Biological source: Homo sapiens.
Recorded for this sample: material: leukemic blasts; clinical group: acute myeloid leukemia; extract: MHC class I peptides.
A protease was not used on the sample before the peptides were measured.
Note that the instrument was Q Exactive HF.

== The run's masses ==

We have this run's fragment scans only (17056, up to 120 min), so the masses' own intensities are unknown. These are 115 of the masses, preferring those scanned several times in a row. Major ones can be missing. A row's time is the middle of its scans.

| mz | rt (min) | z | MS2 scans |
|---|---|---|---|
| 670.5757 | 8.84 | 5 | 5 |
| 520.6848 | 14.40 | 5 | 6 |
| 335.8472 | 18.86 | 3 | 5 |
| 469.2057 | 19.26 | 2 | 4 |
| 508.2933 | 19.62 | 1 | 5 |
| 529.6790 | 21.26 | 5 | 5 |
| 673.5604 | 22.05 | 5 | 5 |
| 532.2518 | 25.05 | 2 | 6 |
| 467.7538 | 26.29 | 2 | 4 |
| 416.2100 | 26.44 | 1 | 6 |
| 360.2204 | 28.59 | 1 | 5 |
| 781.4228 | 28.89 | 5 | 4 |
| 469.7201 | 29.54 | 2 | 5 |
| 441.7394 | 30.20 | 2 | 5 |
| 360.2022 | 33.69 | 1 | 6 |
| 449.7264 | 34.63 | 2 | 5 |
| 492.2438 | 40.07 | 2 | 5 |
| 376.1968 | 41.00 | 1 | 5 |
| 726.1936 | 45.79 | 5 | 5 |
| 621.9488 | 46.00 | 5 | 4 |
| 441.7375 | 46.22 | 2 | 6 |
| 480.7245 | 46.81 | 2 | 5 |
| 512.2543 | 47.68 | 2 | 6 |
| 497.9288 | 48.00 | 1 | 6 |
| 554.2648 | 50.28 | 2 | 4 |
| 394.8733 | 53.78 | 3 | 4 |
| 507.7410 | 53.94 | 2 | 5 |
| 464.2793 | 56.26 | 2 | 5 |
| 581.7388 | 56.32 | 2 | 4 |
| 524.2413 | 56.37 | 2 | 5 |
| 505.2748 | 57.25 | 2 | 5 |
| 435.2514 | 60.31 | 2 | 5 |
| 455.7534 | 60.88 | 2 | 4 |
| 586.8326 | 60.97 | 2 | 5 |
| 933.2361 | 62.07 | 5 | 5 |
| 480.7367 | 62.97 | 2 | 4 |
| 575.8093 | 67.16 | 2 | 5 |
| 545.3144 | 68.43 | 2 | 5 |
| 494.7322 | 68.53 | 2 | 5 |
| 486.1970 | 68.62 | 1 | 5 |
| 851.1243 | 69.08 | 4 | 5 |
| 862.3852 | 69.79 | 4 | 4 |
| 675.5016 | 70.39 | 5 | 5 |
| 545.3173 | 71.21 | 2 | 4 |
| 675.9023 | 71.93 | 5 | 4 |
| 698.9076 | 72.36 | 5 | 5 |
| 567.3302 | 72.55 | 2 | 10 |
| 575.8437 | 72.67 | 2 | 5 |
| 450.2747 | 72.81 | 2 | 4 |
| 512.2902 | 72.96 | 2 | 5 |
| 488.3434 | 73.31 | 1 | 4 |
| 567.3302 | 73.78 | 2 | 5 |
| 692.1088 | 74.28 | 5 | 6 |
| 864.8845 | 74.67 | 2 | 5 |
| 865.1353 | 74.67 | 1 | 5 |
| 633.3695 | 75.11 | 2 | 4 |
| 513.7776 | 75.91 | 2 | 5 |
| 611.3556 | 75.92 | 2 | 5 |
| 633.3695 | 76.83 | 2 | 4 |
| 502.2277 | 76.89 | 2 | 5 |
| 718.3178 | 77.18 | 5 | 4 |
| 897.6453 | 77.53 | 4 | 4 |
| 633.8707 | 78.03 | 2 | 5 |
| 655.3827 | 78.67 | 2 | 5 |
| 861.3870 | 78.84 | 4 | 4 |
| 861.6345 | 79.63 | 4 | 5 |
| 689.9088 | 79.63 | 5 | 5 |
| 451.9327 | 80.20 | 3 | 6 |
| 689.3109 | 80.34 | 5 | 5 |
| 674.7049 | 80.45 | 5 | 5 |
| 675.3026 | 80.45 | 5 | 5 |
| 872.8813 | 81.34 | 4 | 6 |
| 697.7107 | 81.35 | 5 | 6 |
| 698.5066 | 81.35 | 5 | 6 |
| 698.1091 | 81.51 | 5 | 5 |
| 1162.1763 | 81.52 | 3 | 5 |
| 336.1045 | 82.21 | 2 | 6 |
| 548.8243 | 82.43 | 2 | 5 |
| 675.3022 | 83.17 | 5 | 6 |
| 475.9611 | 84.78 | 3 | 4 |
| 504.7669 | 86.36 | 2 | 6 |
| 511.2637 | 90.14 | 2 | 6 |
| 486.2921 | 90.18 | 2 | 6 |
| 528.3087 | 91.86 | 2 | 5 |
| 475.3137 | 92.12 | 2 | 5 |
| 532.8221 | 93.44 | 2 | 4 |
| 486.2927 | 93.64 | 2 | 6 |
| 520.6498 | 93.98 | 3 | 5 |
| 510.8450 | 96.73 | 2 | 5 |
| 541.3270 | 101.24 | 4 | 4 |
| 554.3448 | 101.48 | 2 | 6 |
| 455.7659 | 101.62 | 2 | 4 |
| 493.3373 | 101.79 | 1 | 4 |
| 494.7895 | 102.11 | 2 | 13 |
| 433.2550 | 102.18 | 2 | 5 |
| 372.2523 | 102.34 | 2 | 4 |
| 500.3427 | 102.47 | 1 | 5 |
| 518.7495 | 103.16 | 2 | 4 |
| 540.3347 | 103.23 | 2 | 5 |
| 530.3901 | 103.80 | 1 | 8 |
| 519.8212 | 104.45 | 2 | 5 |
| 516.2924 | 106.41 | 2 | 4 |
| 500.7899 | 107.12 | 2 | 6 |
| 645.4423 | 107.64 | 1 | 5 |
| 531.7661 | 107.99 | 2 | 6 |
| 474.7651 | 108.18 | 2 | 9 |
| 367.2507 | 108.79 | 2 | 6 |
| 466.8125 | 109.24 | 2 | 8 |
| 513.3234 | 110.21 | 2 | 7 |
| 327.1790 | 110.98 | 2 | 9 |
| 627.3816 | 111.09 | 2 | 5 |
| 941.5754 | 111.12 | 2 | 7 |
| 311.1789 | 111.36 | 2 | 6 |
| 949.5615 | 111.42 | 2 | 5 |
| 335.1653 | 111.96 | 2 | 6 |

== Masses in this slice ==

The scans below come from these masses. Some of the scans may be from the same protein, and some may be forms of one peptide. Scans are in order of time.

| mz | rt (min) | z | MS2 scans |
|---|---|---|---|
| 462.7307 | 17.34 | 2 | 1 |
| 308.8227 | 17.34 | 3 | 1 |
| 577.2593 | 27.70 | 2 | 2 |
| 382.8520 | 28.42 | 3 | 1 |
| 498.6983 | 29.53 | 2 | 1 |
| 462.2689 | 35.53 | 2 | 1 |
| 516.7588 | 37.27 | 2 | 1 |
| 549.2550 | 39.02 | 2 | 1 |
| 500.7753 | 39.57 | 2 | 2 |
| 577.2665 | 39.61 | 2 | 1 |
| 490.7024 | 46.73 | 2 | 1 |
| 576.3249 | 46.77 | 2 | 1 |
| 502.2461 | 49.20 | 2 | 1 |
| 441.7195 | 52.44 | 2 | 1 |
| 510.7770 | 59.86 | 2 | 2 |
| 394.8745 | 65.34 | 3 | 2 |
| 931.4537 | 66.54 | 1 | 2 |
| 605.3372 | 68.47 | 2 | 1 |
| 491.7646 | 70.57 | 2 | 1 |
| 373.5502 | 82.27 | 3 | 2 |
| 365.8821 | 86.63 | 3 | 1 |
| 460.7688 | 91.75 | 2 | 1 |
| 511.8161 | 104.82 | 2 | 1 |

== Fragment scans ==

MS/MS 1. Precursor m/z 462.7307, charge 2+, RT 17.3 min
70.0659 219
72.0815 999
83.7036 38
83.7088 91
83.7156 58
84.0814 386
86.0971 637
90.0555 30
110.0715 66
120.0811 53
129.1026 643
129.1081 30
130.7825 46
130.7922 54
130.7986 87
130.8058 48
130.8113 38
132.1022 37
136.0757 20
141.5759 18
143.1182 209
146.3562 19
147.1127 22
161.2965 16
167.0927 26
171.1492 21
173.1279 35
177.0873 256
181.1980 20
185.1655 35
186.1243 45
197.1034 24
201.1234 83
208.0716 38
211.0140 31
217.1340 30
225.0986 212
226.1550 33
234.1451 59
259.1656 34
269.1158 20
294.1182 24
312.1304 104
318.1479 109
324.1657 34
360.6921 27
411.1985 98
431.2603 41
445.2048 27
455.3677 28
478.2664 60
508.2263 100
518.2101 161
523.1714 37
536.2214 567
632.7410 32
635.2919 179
Interpreted peaks:
90.0555: y(1) +A
177.0873: y(2) +S
225.0986: b(2) +SH
312.1304: b(3) +S
536.2214: b(5) +SH
635.2919: b(6) +V
318.1479: b(6)++
294.1182: b(3)-H2O
518.2101: b(5)-H2O
197.1034: a(2)
508.2263: a(5)
173.1279: int. IS-CO
201.1234: int. IS
324.1657: int. SHV
411.1985: int. SSHV
72.0815: imm(V)
86.0971: imm(L/I)
110.0715: imm(H)
Best match: SHSSHVISA (0.99)

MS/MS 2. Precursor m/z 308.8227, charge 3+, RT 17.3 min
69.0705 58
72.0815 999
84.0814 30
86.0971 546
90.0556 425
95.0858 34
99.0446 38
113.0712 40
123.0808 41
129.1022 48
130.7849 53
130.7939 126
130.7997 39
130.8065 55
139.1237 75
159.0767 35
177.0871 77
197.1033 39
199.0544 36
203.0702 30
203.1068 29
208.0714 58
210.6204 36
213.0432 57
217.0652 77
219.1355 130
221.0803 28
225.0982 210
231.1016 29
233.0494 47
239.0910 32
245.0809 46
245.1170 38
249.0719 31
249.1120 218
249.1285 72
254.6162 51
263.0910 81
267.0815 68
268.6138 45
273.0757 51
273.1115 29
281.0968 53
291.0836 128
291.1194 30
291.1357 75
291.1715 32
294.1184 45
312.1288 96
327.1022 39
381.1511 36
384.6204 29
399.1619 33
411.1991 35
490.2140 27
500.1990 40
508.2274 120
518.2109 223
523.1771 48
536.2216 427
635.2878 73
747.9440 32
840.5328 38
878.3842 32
The same neutral mass as scan 1, at another charge and at about the same time. The peaks in common include scan 1's b(2), b(3), b(5), b(6), y(1) and y(2).
Interpreted peaks:
90.0556: y(1) +A
177.0871: y(2) +S
225.0982: b(2) +SH
312.1288: b(3) +S
399.1619: b(4) +S
536.2216: b(5) +H
268.6138: b(5)++
635.2878: b(6) +V
159.0767: y(2)-H2O
294.1184: b(3)-H2O
381.1511: b(4)-H2O
518.2109: b(5)-H2O
197.1033: a(2)
508.2274: a(5)
411.1991: int. SSHV
72.0815: imm(V)
86.0971: imm(L/I)
Best match: SHSSHVISA (0.99)

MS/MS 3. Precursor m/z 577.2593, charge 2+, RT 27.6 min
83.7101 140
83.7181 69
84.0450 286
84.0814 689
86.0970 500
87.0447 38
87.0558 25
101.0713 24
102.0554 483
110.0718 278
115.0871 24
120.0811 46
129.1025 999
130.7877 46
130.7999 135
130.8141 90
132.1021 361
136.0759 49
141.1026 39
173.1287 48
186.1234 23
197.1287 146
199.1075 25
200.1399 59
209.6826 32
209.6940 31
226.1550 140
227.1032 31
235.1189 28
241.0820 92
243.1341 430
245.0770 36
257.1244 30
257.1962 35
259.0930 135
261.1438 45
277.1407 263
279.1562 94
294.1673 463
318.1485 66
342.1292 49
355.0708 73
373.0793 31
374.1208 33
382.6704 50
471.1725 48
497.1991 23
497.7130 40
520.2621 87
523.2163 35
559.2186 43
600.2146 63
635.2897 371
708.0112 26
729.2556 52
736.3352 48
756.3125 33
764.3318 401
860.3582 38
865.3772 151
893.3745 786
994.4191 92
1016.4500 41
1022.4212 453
Interpreted peaks:
132.1021: y(1) +L
261.1438: y(2) +E
860.3582: y(7)
1016.4500: y(8) +R
294.1673: b(2) +HR
520.2621: b(4) +PE
635.2897: b(5) +D
318.1485: b(5)++
764.3318: b(6) +E
382.6704: b(6)++
893.3745: b(7) +E
1022.4212: b(8) +E
243.1341: y(2)-H2O
277.1407: b(2)-NH3
736.3352: a(6)
865.3772: a(7)
994.4191: a(8)
199.1075: int. PE-CO
227.1032: int. PE
241.0820: int. EE-H2O
245.0770: int. ED
259.0930: int. EE
342.1292: int. PED
374.1208: int. EDE
471.1725: int. PEDE
600.2146: int. PEDEE
729.2556: int. PEDEEE
84.0450: imm(E-H2O)
86.0970: imm(L/I)
102.0554: imm(E)
110.0718: imm(H)
Best match: HRPEDEEEL (0.99)

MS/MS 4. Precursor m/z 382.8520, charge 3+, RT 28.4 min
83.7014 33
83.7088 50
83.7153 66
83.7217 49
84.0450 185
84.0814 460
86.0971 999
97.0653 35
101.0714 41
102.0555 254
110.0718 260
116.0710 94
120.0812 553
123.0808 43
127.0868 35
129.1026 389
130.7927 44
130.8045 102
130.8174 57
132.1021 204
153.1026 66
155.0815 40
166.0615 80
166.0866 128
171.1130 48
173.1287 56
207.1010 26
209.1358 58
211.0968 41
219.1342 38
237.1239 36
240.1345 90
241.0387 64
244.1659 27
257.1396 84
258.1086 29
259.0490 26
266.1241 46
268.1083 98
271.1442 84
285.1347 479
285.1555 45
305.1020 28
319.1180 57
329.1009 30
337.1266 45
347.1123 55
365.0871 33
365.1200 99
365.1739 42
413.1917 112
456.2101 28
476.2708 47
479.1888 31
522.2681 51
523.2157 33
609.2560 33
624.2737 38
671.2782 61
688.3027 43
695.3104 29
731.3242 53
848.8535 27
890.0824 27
Interpreted peaks:
132.1021: y(1) +L
219.1342: y(2) +S
476.2708: y(4) +KE
285.1347: b(2) +FH
413.1917: b(3) +Q
207.1010: b(3)++
671.2782: b(5) +EE
257.1396: a(2)
258.1086: int. QE
266.1241: int. HQ
84.0450: imm(E-H2O)
84.0814: imm(K-NH3)
86.0971: imm(L/I)
101.0714: imm(Q)
102.0555: imm(E)
110.0718: imm(H)
120.0812: imm(F)
Best match: FHQEEKESL (0.99)

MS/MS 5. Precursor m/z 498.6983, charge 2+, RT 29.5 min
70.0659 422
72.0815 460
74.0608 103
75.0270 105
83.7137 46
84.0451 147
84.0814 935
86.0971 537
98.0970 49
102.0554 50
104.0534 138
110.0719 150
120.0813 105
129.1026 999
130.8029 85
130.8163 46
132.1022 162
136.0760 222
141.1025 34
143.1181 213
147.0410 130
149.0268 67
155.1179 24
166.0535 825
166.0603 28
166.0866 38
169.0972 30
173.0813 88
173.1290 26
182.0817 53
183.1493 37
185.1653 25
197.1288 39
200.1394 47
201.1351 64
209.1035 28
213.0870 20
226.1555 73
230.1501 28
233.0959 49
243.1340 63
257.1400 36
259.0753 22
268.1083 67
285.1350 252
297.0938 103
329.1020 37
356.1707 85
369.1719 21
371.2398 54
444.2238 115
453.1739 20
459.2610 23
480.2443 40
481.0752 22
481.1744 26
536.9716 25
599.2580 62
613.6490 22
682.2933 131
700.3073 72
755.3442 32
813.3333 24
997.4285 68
Interpreted peaks:
166.0535: y(1) +M(ox)
297.0938: y(2) +M
285.1350: b(2) +FH
356.1707: b(3) +A
599.2580: b(6) +GGE
700.3073: b(7) +T
233.0959: y(2)-CH4SO
682.2933: b(7)-H2O
813.3333: b(8)-H2O
257.1400: a(2)
74.0608: imm(T)
84.0451: imm(E-H2O)
102.0554: imm(E)
104.0534: imm(M)
110.0719: imm(H)
120.0813: imm(F)
Best match: FHAGGETMM(ox) (0.99)

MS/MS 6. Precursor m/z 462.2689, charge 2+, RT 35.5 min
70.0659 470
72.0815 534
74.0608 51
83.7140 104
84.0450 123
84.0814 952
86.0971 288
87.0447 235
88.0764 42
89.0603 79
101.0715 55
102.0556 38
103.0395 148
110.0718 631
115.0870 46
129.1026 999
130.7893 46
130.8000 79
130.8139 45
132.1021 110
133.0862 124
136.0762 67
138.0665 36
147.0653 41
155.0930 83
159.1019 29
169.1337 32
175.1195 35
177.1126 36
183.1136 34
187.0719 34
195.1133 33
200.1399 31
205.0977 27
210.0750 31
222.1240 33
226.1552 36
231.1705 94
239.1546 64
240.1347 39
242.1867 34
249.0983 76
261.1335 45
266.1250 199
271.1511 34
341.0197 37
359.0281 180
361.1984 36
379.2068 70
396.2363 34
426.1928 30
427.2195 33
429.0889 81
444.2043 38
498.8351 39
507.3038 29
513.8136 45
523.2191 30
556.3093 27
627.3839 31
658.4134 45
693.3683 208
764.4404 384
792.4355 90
Interpreted peaks:
132.1021: y(1) +L
231.1705: y(2) +V
658.4134: y(6)
266.1250: b(2) +HQ
379.2068: b(3) +L
507.3038: b(4) +K
693.3683: b(6) +GE
792.4355: b(7) +V
249.0983: b(2)-NH3
361.1984: b(3)-H2O
764.4404: a(7)
72.0815: imm(V)
84.0450: imm(E-H2O)
84.0814: imm(K-NH3)
86.0971: imm(L/I)
101.0715: imm(Q)
102.0556: imm(E)
110.0718: imm(H)
Best match: HQLKGEVL (0.98)

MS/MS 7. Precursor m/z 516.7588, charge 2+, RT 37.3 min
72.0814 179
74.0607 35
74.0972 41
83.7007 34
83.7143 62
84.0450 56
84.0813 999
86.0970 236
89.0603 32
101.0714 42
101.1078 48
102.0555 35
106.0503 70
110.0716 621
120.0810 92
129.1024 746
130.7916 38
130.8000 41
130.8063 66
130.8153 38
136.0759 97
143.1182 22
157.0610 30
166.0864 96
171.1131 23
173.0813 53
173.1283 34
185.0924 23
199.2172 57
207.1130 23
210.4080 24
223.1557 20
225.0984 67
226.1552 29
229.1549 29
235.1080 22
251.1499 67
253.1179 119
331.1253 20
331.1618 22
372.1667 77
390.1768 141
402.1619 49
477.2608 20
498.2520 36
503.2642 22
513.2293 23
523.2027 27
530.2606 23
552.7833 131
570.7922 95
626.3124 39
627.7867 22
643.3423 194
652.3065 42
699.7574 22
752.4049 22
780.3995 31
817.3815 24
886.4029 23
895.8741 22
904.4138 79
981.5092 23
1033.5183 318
Interpreted peaks:
166.0864: y(1) +F
253.1179: y(2) +S
390.1768: y(3) +H
503.2642: y(4) +L
817.3815: y(7) +DQA
904.4138: y(8) +S
331.1618: b(3) +KSD
530.2606: b(5) +QA
643.3423: b(6) +L
780.3995: b(7) +H
235.1080: y(2)-H2O
372.1667: y(3)-H2O
886.4029: y(8)-H2O
513.2293: b(5)-NH3
626.3124: b(6)-NH3
101.1078: a(1)
752.4049: a(7)
331.1253: int. SDQ
402.1619: int. SDQA
84.0450: imm(Q-NH3)
84.0813: imm(K-NH3)
86.0970: imm(L/I)
101.0714: imm(Q)
110.0716: imm(H)
120.0810: imm(F)
Best match: KSDQALHSF (0.99)

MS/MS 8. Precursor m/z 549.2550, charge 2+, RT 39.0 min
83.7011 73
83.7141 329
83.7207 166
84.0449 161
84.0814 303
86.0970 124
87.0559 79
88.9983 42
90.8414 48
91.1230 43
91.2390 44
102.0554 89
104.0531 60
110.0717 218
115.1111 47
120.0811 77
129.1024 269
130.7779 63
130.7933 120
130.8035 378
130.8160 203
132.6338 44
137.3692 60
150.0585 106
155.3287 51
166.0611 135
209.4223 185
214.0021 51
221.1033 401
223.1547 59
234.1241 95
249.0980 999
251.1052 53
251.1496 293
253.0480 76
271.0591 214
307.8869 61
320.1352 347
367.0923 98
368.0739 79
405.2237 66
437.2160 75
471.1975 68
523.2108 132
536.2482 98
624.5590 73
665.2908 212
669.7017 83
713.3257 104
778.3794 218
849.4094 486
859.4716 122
Interpreted peaks:
150.0585: y(1) +M
251.1052: y(2) +T
536.2482: y(4) +RE
665.2908: y(5) +E
778.3794: y(6) +L
849.4094: y(7) +A
249.0980: b(2) +(pyro)-QH
320.1352: b(3) +A
84.0449: a(1)
221.1033: a(2)
86.0970: imm(L/I)
102.0554: imm(E)
104.0531: imm(M)
110.0717: imm(H)
Best match: (pyro)-QHALERETM (0.99)

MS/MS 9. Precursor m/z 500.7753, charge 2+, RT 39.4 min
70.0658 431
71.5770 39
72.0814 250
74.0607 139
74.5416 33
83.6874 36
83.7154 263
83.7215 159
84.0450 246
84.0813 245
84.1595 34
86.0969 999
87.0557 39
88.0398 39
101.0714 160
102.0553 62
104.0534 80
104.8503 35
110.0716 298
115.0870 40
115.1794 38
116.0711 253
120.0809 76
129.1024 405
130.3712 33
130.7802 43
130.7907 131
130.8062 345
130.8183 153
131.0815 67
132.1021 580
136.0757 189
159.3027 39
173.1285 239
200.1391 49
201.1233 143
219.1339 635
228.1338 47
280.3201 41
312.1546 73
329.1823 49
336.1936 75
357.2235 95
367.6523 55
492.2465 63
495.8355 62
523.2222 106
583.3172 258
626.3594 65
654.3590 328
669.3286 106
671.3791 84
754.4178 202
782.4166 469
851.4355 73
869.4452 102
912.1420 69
Interpreted peaks:
132.1021: y(1) +L
219.1339: y(2) +S
201.1233: b(2) +LS
357.2235: b(3) +R
583.3172: b(5) +PE
654.3590: b(6) +A
782.4166: b(7) +Q
869.4452: b(8) +S
329.1823: y(3)-H2O
851.4355: b(8)-H2O
173.1285: a(2)
626.3594: a(6)
754.4178: a(7)
70.0658: imm(P)
84.0450: imm(E-H2O)
86.0969: imm(L/I)
101.0714: imm(Q)
102.0553: imm(E)
Best match: LSRPEAQSL (0.99)

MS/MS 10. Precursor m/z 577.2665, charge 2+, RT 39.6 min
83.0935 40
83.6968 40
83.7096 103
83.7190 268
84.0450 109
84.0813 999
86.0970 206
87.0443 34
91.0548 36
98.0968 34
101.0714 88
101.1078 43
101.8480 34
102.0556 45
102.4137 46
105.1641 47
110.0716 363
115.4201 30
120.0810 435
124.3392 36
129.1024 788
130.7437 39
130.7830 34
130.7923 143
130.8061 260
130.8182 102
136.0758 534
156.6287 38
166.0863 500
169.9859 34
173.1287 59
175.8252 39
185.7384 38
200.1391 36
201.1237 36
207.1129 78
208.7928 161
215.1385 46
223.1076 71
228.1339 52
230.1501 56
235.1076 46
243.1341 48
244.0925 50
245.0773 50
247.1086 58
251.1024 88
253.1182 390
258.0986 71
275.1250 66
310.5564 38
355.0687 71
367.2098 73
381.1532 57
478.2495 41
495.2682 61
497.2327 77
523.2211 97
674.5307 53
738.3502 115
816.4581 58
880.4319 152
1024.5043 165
Interpreted peaks:
166.0863: y(1) +F
253.1182: y(2) +S
230.1501: b(2) +KT
367.2098: b(3) +H
495.2682: b(4) +Q
738.3502: b(6) +DQ
235.1076: y(2)-H2O
101.1078: a(1)
381.1532: int. HQD
84.0450: imm(Q-NH3)
84.0813: imm(K-NH3)
101.0714: imm(Q)
110.0716: imm(H)
120.0810: imm(F)
136.0758: imm(Y)
Best match: KTHQDQYSF (0.99)

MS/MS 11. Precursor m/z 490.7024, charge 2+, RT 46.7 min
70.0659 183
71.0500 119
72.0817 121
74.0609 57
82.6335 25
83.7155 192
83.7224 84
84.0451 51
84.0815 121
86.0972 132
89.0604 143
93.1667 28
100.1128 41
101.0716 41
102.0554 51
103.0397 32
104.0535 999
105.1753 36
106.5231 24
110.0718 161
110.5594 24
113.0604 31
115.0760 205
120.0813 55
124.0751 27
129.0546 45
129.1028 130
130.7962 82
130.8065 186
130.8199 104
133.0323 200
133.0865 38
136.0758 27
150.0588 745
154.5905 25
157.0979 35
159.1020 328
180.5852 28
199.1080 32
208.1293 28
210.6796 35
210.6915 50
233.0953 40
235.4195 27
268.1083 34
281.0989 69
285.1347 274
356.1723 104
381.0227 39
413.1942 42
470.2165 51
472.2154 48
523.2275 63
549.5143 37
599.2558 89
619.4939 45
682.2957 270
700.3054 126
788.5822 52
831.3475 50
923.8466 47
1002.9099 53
Compared with scan 5, the neutral mass is about 15.99 Da lighter. Recurring here: scan 5's b(2), b(3), b(6) and b(7). Moved by the same mass: scan 5's y(1) to 150.0588, y(2) to 281.0989.
Interpreted peaks:
150.0588: y(1) +M
281.0989: y(2) +M
285.1347: b(2) +FH
356.1723: b(3) +A
413.1942: b(4) +G
470.2165: b(5) +G
599.2558: b(6) +E
700.3054: b(7) +T
831.3475: b(8) +M
682.2957: b(7)-H2O
233.0953: int. TM
74.0609: imm(T)
84.0451: imm(E-H2O)
102.0554: imm(E)
104.0535: imm(M)
110.0718: imm(H)
120.0813: imm(F)
Best match: FHAGGETMM (0.99)

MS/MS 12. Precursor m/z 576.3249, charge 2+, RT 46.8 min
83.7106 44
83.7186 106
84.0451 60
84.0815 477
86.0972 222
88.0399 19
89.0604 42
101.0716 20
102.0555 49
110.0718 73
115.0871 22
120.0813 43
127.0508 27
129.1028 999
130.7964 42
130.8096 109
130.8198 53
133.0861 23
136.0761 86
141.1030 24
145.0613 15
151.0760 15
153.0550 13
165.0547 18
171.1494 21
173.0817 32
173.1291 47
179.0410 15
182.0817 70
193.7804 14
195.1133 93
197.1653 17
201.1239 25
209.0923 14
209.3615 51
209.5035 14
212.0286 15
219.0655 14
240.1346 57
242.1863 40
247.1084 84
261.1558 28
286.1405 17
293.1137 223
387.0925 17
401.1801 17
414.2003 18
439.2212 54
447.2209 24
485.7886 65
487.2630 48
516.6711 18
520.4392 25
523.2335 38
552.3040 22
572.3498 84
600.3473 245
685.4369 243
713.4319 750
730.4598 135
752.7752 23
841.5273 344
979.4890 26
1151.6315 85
Interpreted peaks:
182.0817: y(1) +Y
439.2212: y(3) +KE
552.3040: y(4) +L
487.2630: b(4)
600.3473: b(5) +L
713.4319: b(6) +L
841.5273: b(7) +K
485.7886: b(8)++ +E
293.1137: y(2)-H2O
572.3498: a(5)
685.4369: a(6)
84.0451: imm(E-H2O)
84.0815: imm(K-NH3)
86.0972: imm(L/I)
101.0716: imm(Q)
102.0555: imm(E)
136.0761: imm(Y)
Best match: RTQTLLKEY (0.99)

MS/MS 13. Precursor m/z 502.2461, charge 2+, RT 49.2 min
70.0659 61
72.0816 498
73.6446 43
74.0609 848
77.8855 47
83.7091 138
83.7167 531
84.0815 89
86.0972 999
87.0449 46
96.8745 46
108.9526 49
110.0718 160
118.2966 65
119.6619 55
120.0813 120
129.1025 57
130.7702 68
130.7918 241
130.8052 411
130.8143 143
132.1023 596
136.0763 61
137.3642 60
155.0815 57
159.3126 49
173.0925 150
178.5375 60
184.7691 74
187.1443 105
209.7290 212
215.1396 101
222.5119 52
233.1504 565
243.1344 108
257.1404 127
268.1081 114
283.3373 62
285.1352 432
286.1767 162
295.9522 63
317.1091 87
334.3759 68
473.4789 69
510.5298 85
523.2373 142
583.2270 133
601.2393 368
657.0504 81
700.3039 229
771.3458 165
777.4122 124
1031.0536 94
Interpreted peaks:
132.1023: y(1) +L
233.1504: y(2) +T
285.1352: b(2) +FH
601.2393: b(5) +SND
700.3039: b(6) +V
771.3458: b(7) +A
215.1396: y(2)-H2O
286.1767: y(3)-H2O
583.2270: b(5)-H2O
257.1404: a(2)
155.0815: int. AT-H2O
173.0925: int. AT
317.1091: int. SND
72.0816: imm(V)
74.0609: imm(T)
86.0972: imm(L/I)
110.0718: imm(H)
120.0813: imm(F)
Best match: FHSNDVATL (0.99)

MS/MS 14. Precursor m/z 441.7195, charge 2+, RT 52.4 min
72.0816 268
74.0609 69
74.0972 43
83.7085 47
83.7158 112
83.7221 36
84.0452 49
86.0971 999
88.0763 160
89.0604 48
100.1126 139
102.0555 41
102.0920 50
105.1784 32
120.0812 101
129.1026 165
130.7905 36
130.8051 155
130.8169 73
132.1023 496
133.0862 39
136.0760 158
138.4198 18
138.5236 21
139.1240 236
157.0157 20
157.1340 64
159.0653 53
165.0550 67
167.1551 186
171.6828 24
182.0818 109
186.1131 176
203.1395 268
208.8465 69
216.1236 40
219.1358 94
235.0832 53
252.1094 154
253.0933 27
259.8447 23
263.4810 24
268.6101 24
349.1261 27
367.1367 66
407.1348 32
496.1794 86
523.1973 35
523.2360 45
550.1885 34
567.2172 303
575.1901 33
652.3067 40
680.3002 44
Interpreted peaks:
132.1023: y(1) +L
203.1395: y(2) +A
252.1094: b(2) +NH
367.1367: b(3) +D
496.1794: b(4) +E
567.2172: b(5) +A
680.3002: b(6) +I
235.0832: b(2)-NH3
349.1261: b(3)-H2O
550.1885: b(5)-NH3
652.3067: a(6)
253.0933: int. HD
84.0452: imm(E-H2O)
86.0971: imm(L/I)
102.0555: imm(E)
Best match: NHDEAIAL (0.99)

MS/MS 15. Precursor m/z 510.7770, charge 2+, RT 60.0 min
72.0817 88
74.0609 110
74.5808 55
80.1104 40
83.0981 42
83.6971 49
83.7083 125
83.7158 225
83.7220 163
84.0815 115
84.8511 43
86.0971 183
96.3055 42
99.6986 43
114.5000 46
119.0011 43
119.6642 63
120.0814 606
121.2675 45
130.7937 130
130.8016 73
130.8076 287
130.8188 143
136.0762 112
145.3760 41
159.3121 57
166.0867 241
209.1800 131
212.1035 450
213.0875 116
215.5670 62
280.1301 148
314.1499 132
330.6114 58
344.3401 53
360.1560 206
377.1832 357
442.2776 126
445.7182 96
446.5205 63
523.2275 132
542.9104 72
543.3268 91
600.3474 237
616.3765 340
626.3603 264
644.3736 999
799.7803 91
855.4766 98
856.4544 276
Interpreted peaks:
166.0867: y(1) +F
280.1301: y(2) +N
377.1832: y(3) +P
442.2776: b(4)
543.3268: b(5) +T
644.3736: b(6) +T
855.4766: b(8) +PN
360.1560: y(3)-NH3
626.3603: b(6)-H2O
616.3765: a(6)
212.1035: int. PN
74.0609: imm(T)
86.0971: imm(L/I)
120.0814: imm(F)
Best match: RTAITTPNF (0.99)

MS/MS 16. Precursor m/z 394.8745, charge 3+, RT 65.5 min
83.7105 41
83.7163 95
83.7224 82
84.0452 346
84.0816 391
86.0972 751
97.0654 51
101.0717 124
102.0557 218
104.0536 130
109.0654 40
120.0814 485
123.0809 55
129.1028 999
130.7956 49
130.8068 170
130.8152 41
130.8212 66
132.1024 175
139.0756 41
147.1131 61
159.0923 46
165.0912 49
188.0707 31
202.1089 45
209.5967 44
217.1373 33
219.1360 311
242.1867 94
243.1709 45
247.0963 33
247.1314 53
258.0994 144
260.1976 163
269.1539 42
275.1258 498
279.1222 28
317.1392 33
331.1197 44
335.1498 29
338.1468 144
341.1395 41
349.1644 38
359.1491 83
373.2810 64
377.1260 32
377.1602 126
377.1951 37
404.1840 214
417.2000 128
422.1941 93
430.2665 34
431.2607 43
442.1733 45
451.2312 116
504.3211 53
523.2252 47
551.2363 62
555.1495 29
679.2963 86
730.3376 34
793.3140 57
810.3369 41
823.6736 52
Interpreted peaks:
132.1024: y(1) +L
260.1976: y(2) +K
373.2810: y(3) +L
504.3211: y(4) +M
275.1258: b(2) +HH
422.1941: b(3) +F
551.2363: b(4) +E
679.2963: b(5) +Q
810.3369: b(6) +M
242.1867: y(2)-H2O
243.1709: y(2)-NH3
404.1840: b(3)-H2O
793.3140: b(6)-NH3
247.1314: a(2)
84.0452: imm(E-H2O)
84.0816: imm(K-NH3)
86.0972: imm(L/I)
101.0717: imm(Q)
102.0557: imm(E)
104.0536: imm(M)
120.0814: imm(F)
Best match: HHFEQMLKL (0.99)

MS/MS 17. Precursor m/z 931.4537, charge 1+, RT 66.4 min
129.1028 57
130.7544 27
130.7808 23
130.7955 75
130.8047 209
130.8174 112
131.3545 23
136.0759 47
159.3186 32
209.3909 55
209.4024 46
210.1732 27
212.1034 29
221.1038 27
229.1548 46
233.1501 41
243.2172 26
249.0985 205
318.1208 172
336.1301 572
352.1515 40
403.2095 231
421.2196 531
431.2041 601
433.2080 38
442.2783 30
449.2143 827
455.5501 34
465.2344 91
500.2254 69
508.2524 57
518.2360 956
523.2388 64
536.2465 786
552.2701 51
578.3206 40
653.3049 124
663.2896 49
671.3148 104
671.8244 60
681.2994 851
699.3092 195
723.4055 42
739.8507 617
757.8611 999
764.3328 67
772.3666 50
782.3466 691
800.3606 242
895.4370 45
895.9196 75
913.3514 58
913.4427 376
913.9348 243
Interpreted peaks:
233.1501: y(2) +TL
249.0985: b(2) +(pyro)-QH
336.1301: b(3) +S
449.2143: b(4) +I
536.2465: b(5) +S
699.3092: b(6) +Y
800.3606: b(7) +T
465.2344: y(4)-H2O
578.3206: y(5)-H2O
431.2041: b(4)-H2O
518.2360: b(5)-H2O
681.2994: b(6)-H2O
782.3466: b(7)-H2O
221.1038: a(2)
421.2196: a(4)
508.2524: a(5)
671.3148: a(6)
772.3666: a(7)
913.4427: precursor-H2O
352.1515: int. SYT
136.0759: imm(Y)
Best match: (pyro)-QHSISYTL (0.99)

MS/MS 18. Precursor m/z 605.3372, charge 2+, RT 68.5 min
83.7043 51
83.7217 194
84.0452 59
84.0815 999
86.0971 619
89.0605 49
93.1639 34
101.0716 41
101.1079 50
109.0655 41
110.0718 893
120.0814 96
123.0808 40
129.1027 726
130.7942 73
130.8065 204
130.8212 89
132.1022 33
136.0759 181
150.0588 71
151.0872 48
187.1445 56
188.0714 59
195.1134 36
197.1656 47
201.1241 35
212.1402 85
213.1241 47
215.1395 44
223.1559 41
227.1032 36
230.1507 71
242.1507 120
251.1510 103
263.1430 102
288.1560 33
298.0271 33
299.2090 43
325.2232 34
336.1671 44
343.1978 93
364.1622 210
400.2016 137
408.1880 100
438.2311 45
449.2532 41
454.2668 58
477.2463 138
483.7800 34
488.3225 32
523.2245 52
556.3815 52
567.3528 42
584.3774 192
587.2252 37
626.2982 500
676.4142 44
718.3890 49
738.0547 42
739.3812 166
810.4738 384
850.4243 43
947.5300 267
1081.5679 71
Interpreted peaks:
150.0588: y(1) +M
263.1430: y(2) +L
400.2016: y(3) +H
626.2982: y(5) +PE
739.3812: y(6) +I
1081.5679: y(9) +TIQ
230.1507: b(2) +KT
584.3774: b(5) +IQI
810.4738: b(7) +PE
947.5300: b(8) +H
212.1402: b(2)-H2O
213.1241: b(2)-NH3
325.2232: b(3)-H2O
454.2668: b(4)-NH3
567.3528: b(5)-NH3
101.1079: a(1)
556.3815: a(5)
187.1445: int. TI-CO
215.1395: int. TI
223.1559: int. HL-CO
227.1032: int. PE
242.1507: int. IQ
251.1510: int. HL
343.1978: int. TIQ
364.1622: int. PEH
477.2463: int. IPEH
84.0452: imm(E-H2O)
84.0815: imm(K-NH3)
86.0971: imm(L/I)
101.0716: imm(Q)
110.0718: imm(H)
Best match: KTIQIPEHLM (0.99)

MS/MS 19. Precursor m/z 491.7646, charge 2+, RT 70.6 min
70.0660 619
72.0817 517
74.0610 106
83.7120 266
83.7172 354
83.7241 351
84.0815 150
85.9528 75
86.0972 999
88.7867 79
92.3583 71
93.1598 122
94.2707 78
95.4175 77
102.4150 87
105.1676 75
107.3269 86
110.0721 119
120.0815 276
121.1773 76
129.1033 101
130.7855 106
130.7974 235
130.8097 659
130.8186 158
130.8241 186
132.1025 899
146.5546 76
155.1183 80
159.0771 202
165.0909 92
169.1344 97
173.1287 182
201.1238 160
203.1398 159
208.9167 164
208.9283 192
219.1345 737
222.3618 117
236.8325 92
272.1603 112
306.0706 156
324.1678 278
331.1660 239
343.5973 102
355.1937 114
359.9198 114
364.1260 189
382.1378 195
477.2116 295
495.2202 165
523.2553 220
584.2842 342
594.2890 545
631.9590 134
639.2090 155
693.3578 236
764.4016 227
Interpreted peaks:
132.1025: y(1) +L
219.1345: y(2) +S
382.1378: b(3) +EHD
495.2202: b(4) +L
594.2890: b(5) +V
693.3578: b(6) +V
764.4016: b(7) +A
201.1238: y(2)-H2O
272.1603: y(3)-H2O
364.1260: b(3)-H2O
477.2116: b(4)-H2O
159.0771: int. AS
72.0817: imm(V)
86.0972: imm(L/I)
110.0721: imm(H)
Best match: EHDLVVASL (0.99)

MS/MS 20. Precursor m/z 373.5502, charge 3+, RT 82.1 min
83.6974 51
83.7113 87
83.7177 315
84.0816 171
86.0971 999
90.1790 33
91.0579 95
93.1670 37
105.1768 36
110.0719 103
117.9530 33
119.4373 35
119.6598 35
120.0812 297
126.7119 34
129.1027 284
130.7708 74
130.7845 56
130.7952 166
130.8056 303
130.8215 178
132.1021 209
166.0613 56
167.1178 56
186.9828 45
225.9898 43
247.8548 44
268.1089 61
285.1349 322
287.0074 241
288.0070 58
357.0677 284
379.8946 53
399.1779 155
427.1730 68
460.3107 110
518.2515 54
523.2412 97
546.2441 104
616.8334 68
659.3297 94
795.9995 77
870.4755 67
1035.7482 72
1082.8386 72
Interpreted peaks:
132.1021: y(1) +L
460.3107: y(4) +KVT
285.1349: b(2) +FH
399.1779: b(3) +N
546.2441: b(4) +F
659.3297: b(5) +I
518.2515: a(4)
84.0816: imm(K-NH3)
86.0971: imm(L/I)
110.0719: imm(H)
120.0812: imm(F)
Best match: FHNFIKVTL (0.99)

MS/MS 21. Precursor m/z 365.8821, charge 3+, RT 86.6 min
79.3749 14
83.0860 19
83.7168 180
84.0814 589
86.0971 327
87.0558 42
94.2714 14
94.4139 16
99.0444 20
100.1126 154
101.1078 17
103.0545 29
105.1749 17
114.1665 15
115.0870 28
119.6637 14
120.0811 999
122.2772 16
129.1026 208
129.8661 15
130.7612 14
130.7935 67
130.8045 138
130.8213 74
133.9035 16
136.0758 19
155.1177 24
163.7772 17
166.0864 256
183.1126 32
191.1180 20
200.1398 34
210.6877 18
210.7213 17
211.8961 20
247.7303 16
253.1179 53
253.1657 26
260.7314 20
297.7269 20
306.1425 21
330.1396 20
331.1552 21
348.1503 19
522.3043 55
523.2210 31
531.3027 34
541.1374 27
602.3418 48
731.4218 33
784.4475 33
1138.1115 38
Interpreted peaks:
166.0864: y(1) +F
253.1179: y(2) +S
522.3043: y(4) +RI
200.1398: b(2) +KA
731.4218: y(6)-H2O
183.1126: b(2)-NH3
101.1078: a(1)
531.3027: int. FNLR
84.0814: imm(K-NH3)
86.0971: imm(L/I)
87.0558: imm(N)
120.0811: imm(F)
Best match: KAFNLRISF (0.98)

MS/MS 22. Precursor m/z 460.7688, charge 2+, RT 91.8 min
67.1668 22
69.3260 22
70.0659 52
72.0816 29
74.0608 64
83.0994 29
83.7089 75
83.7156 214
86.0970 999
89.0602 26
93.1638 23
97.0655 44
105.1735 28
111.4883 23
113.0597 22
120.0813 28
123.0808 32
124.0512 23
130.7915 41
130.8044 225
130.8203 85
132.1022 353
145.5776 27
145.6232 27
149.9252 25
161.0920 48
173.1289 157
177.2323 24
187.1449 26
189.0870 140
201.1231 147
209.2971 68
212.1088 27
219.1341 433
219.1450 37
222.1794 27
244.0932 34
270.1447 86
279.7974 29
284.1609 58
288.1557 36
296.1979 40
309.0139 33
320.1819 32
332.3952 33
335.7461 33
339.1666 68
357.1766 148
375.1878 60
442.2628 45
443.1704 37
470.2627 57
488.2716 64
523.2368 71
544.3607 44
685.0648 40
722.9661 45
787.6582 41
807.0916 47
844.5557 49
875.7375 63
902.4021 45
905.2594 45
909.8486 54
Interpreted peaks:
132.1022: y(1) +L
219.1341: y(2) +S
320.1819: y(3) +T
201.1231: b(2) +IS
288.1557: b(3) +S
375.1878: b(4) +S
488.2716: b(5) +I
270.1447: b(3)-H2O
357.1766: b(4)-H2O
470.2627: b(5)-H2O
173.1289: a(2)
161.0920: int. TS-CO
189.0870: int. TS
74.0608: imm(T)
86.0970: imm(L/I)
Best match: ISSSILTSL (0.98)

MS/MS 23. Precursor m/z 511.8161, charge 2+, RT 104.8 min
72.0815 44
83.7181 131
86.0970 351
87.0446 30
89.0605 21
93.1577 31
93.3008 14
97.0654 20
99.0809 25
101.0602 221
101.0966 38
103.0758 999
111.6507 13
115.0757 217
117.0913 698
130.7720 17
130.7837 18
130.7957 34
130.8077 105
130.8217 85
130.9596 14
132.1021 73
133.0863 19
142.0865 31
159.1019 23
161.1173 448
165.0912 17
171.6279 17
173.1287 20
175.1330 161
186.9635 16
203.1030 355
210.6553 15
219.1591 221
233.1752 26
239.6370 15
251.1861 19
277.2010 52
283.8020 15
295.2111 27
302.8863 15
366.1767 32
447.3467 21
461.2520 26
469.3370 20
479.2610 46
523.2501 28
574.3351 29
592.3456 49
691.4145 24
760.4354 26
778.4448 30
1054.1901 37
Interpreted peaks:
132.1021: y(1) +L
366.1767: b(3) +EHV
479.2610: b(4) +L
592.3456: b(5) +L
691.4145: b(6) +V
778.4448: b(7) +S
461.2520: b(4)-H2O
574.3351: b(5)-H2O
760.4354: b(7)-H2O
72.0815: imm(V)
86.0970: imm(L/I)
Best match: EHVLLVSIL (0.90)

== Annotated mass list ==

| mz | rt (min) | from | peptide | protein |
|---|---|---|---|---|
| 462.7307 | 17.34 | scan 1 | SHSSHVISA | MED12 |
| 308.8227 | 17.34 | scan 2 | SHSSHVISA | MED12 |
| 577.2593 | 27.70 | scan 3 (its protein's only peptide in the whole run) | HRPEDEEEL | MTX1 (rests on one peptide) |
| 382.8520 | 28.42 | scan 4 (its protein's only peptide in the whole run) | FHQEEKESL | PCNT (rests on one peptide) |
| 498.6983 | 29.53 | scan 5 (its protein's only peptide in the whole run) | FHAGGETMM(ox) | PAN3 (rests on one peptide) |
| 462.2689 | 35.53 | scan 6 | HQLKGEVL | RNF20 |
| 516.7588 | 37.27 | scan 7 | KSDQALHSF | LY75 |
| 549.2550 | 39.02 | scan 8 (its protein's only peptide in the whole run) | (pyro)-QHALERETM | TYW3 (rests on one peptide) |
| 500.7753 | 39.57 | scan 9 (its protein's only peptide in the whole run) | LSRPEAQSL | MTA2 (rests on one peptide) |
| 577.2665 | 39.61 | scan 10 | KTHQDQYSF | PRF1 |
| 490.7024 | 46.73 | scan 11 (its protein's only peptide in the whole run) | FHAGGETMM | PAN3 (rests on one peptide) |
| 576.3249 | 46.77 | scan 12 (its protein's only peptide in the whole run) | RTQTLLKEY | NOP14 (rests on one peptide) |
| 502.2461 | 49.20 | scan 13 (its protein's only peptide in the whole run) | FHSNDVATL | ARHGAP19 (rests on one peptide) |
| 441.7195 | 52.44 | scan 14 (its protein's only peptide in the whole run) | NHDEAIAL | DNMBP (rests on one peptide) |
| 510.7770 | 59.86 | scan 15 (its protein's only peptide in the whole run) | RTAITTPNF | NUSAP1 (rests on one peptide) |
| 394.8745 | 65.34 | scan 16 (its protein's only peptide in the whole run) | HHFEQMLKL | NUP155 (rests on one peptide) |
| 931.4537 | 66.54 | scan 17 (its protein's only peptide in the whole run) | (pyro)-QHSISYTL | PELI1 (or a close relative) (rests on one peptide) |
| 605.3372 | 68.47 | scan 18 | KTIQIPEHLM | NCOA4 |
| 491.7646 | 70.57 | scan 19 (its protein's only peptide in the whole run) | EHDLVVASL | CKAP2L (rests on one peptide) |
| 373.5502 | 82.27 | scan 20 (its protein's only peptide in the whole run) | FHNFIKVTL | MAP4K1 (rests on one peptide) |
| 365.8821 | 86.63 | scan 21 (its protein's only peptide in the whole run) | KAFNLRISF | UBE2L6 (rests on one peptide) |
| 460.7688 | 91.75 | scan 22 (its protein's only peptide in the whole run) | ISSSILTSL | RNF145 (rests on one peptide) |
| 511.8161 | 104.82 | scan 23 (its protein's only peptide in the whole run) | EHVLLVSIL | NOM1 (rests on one peptide) |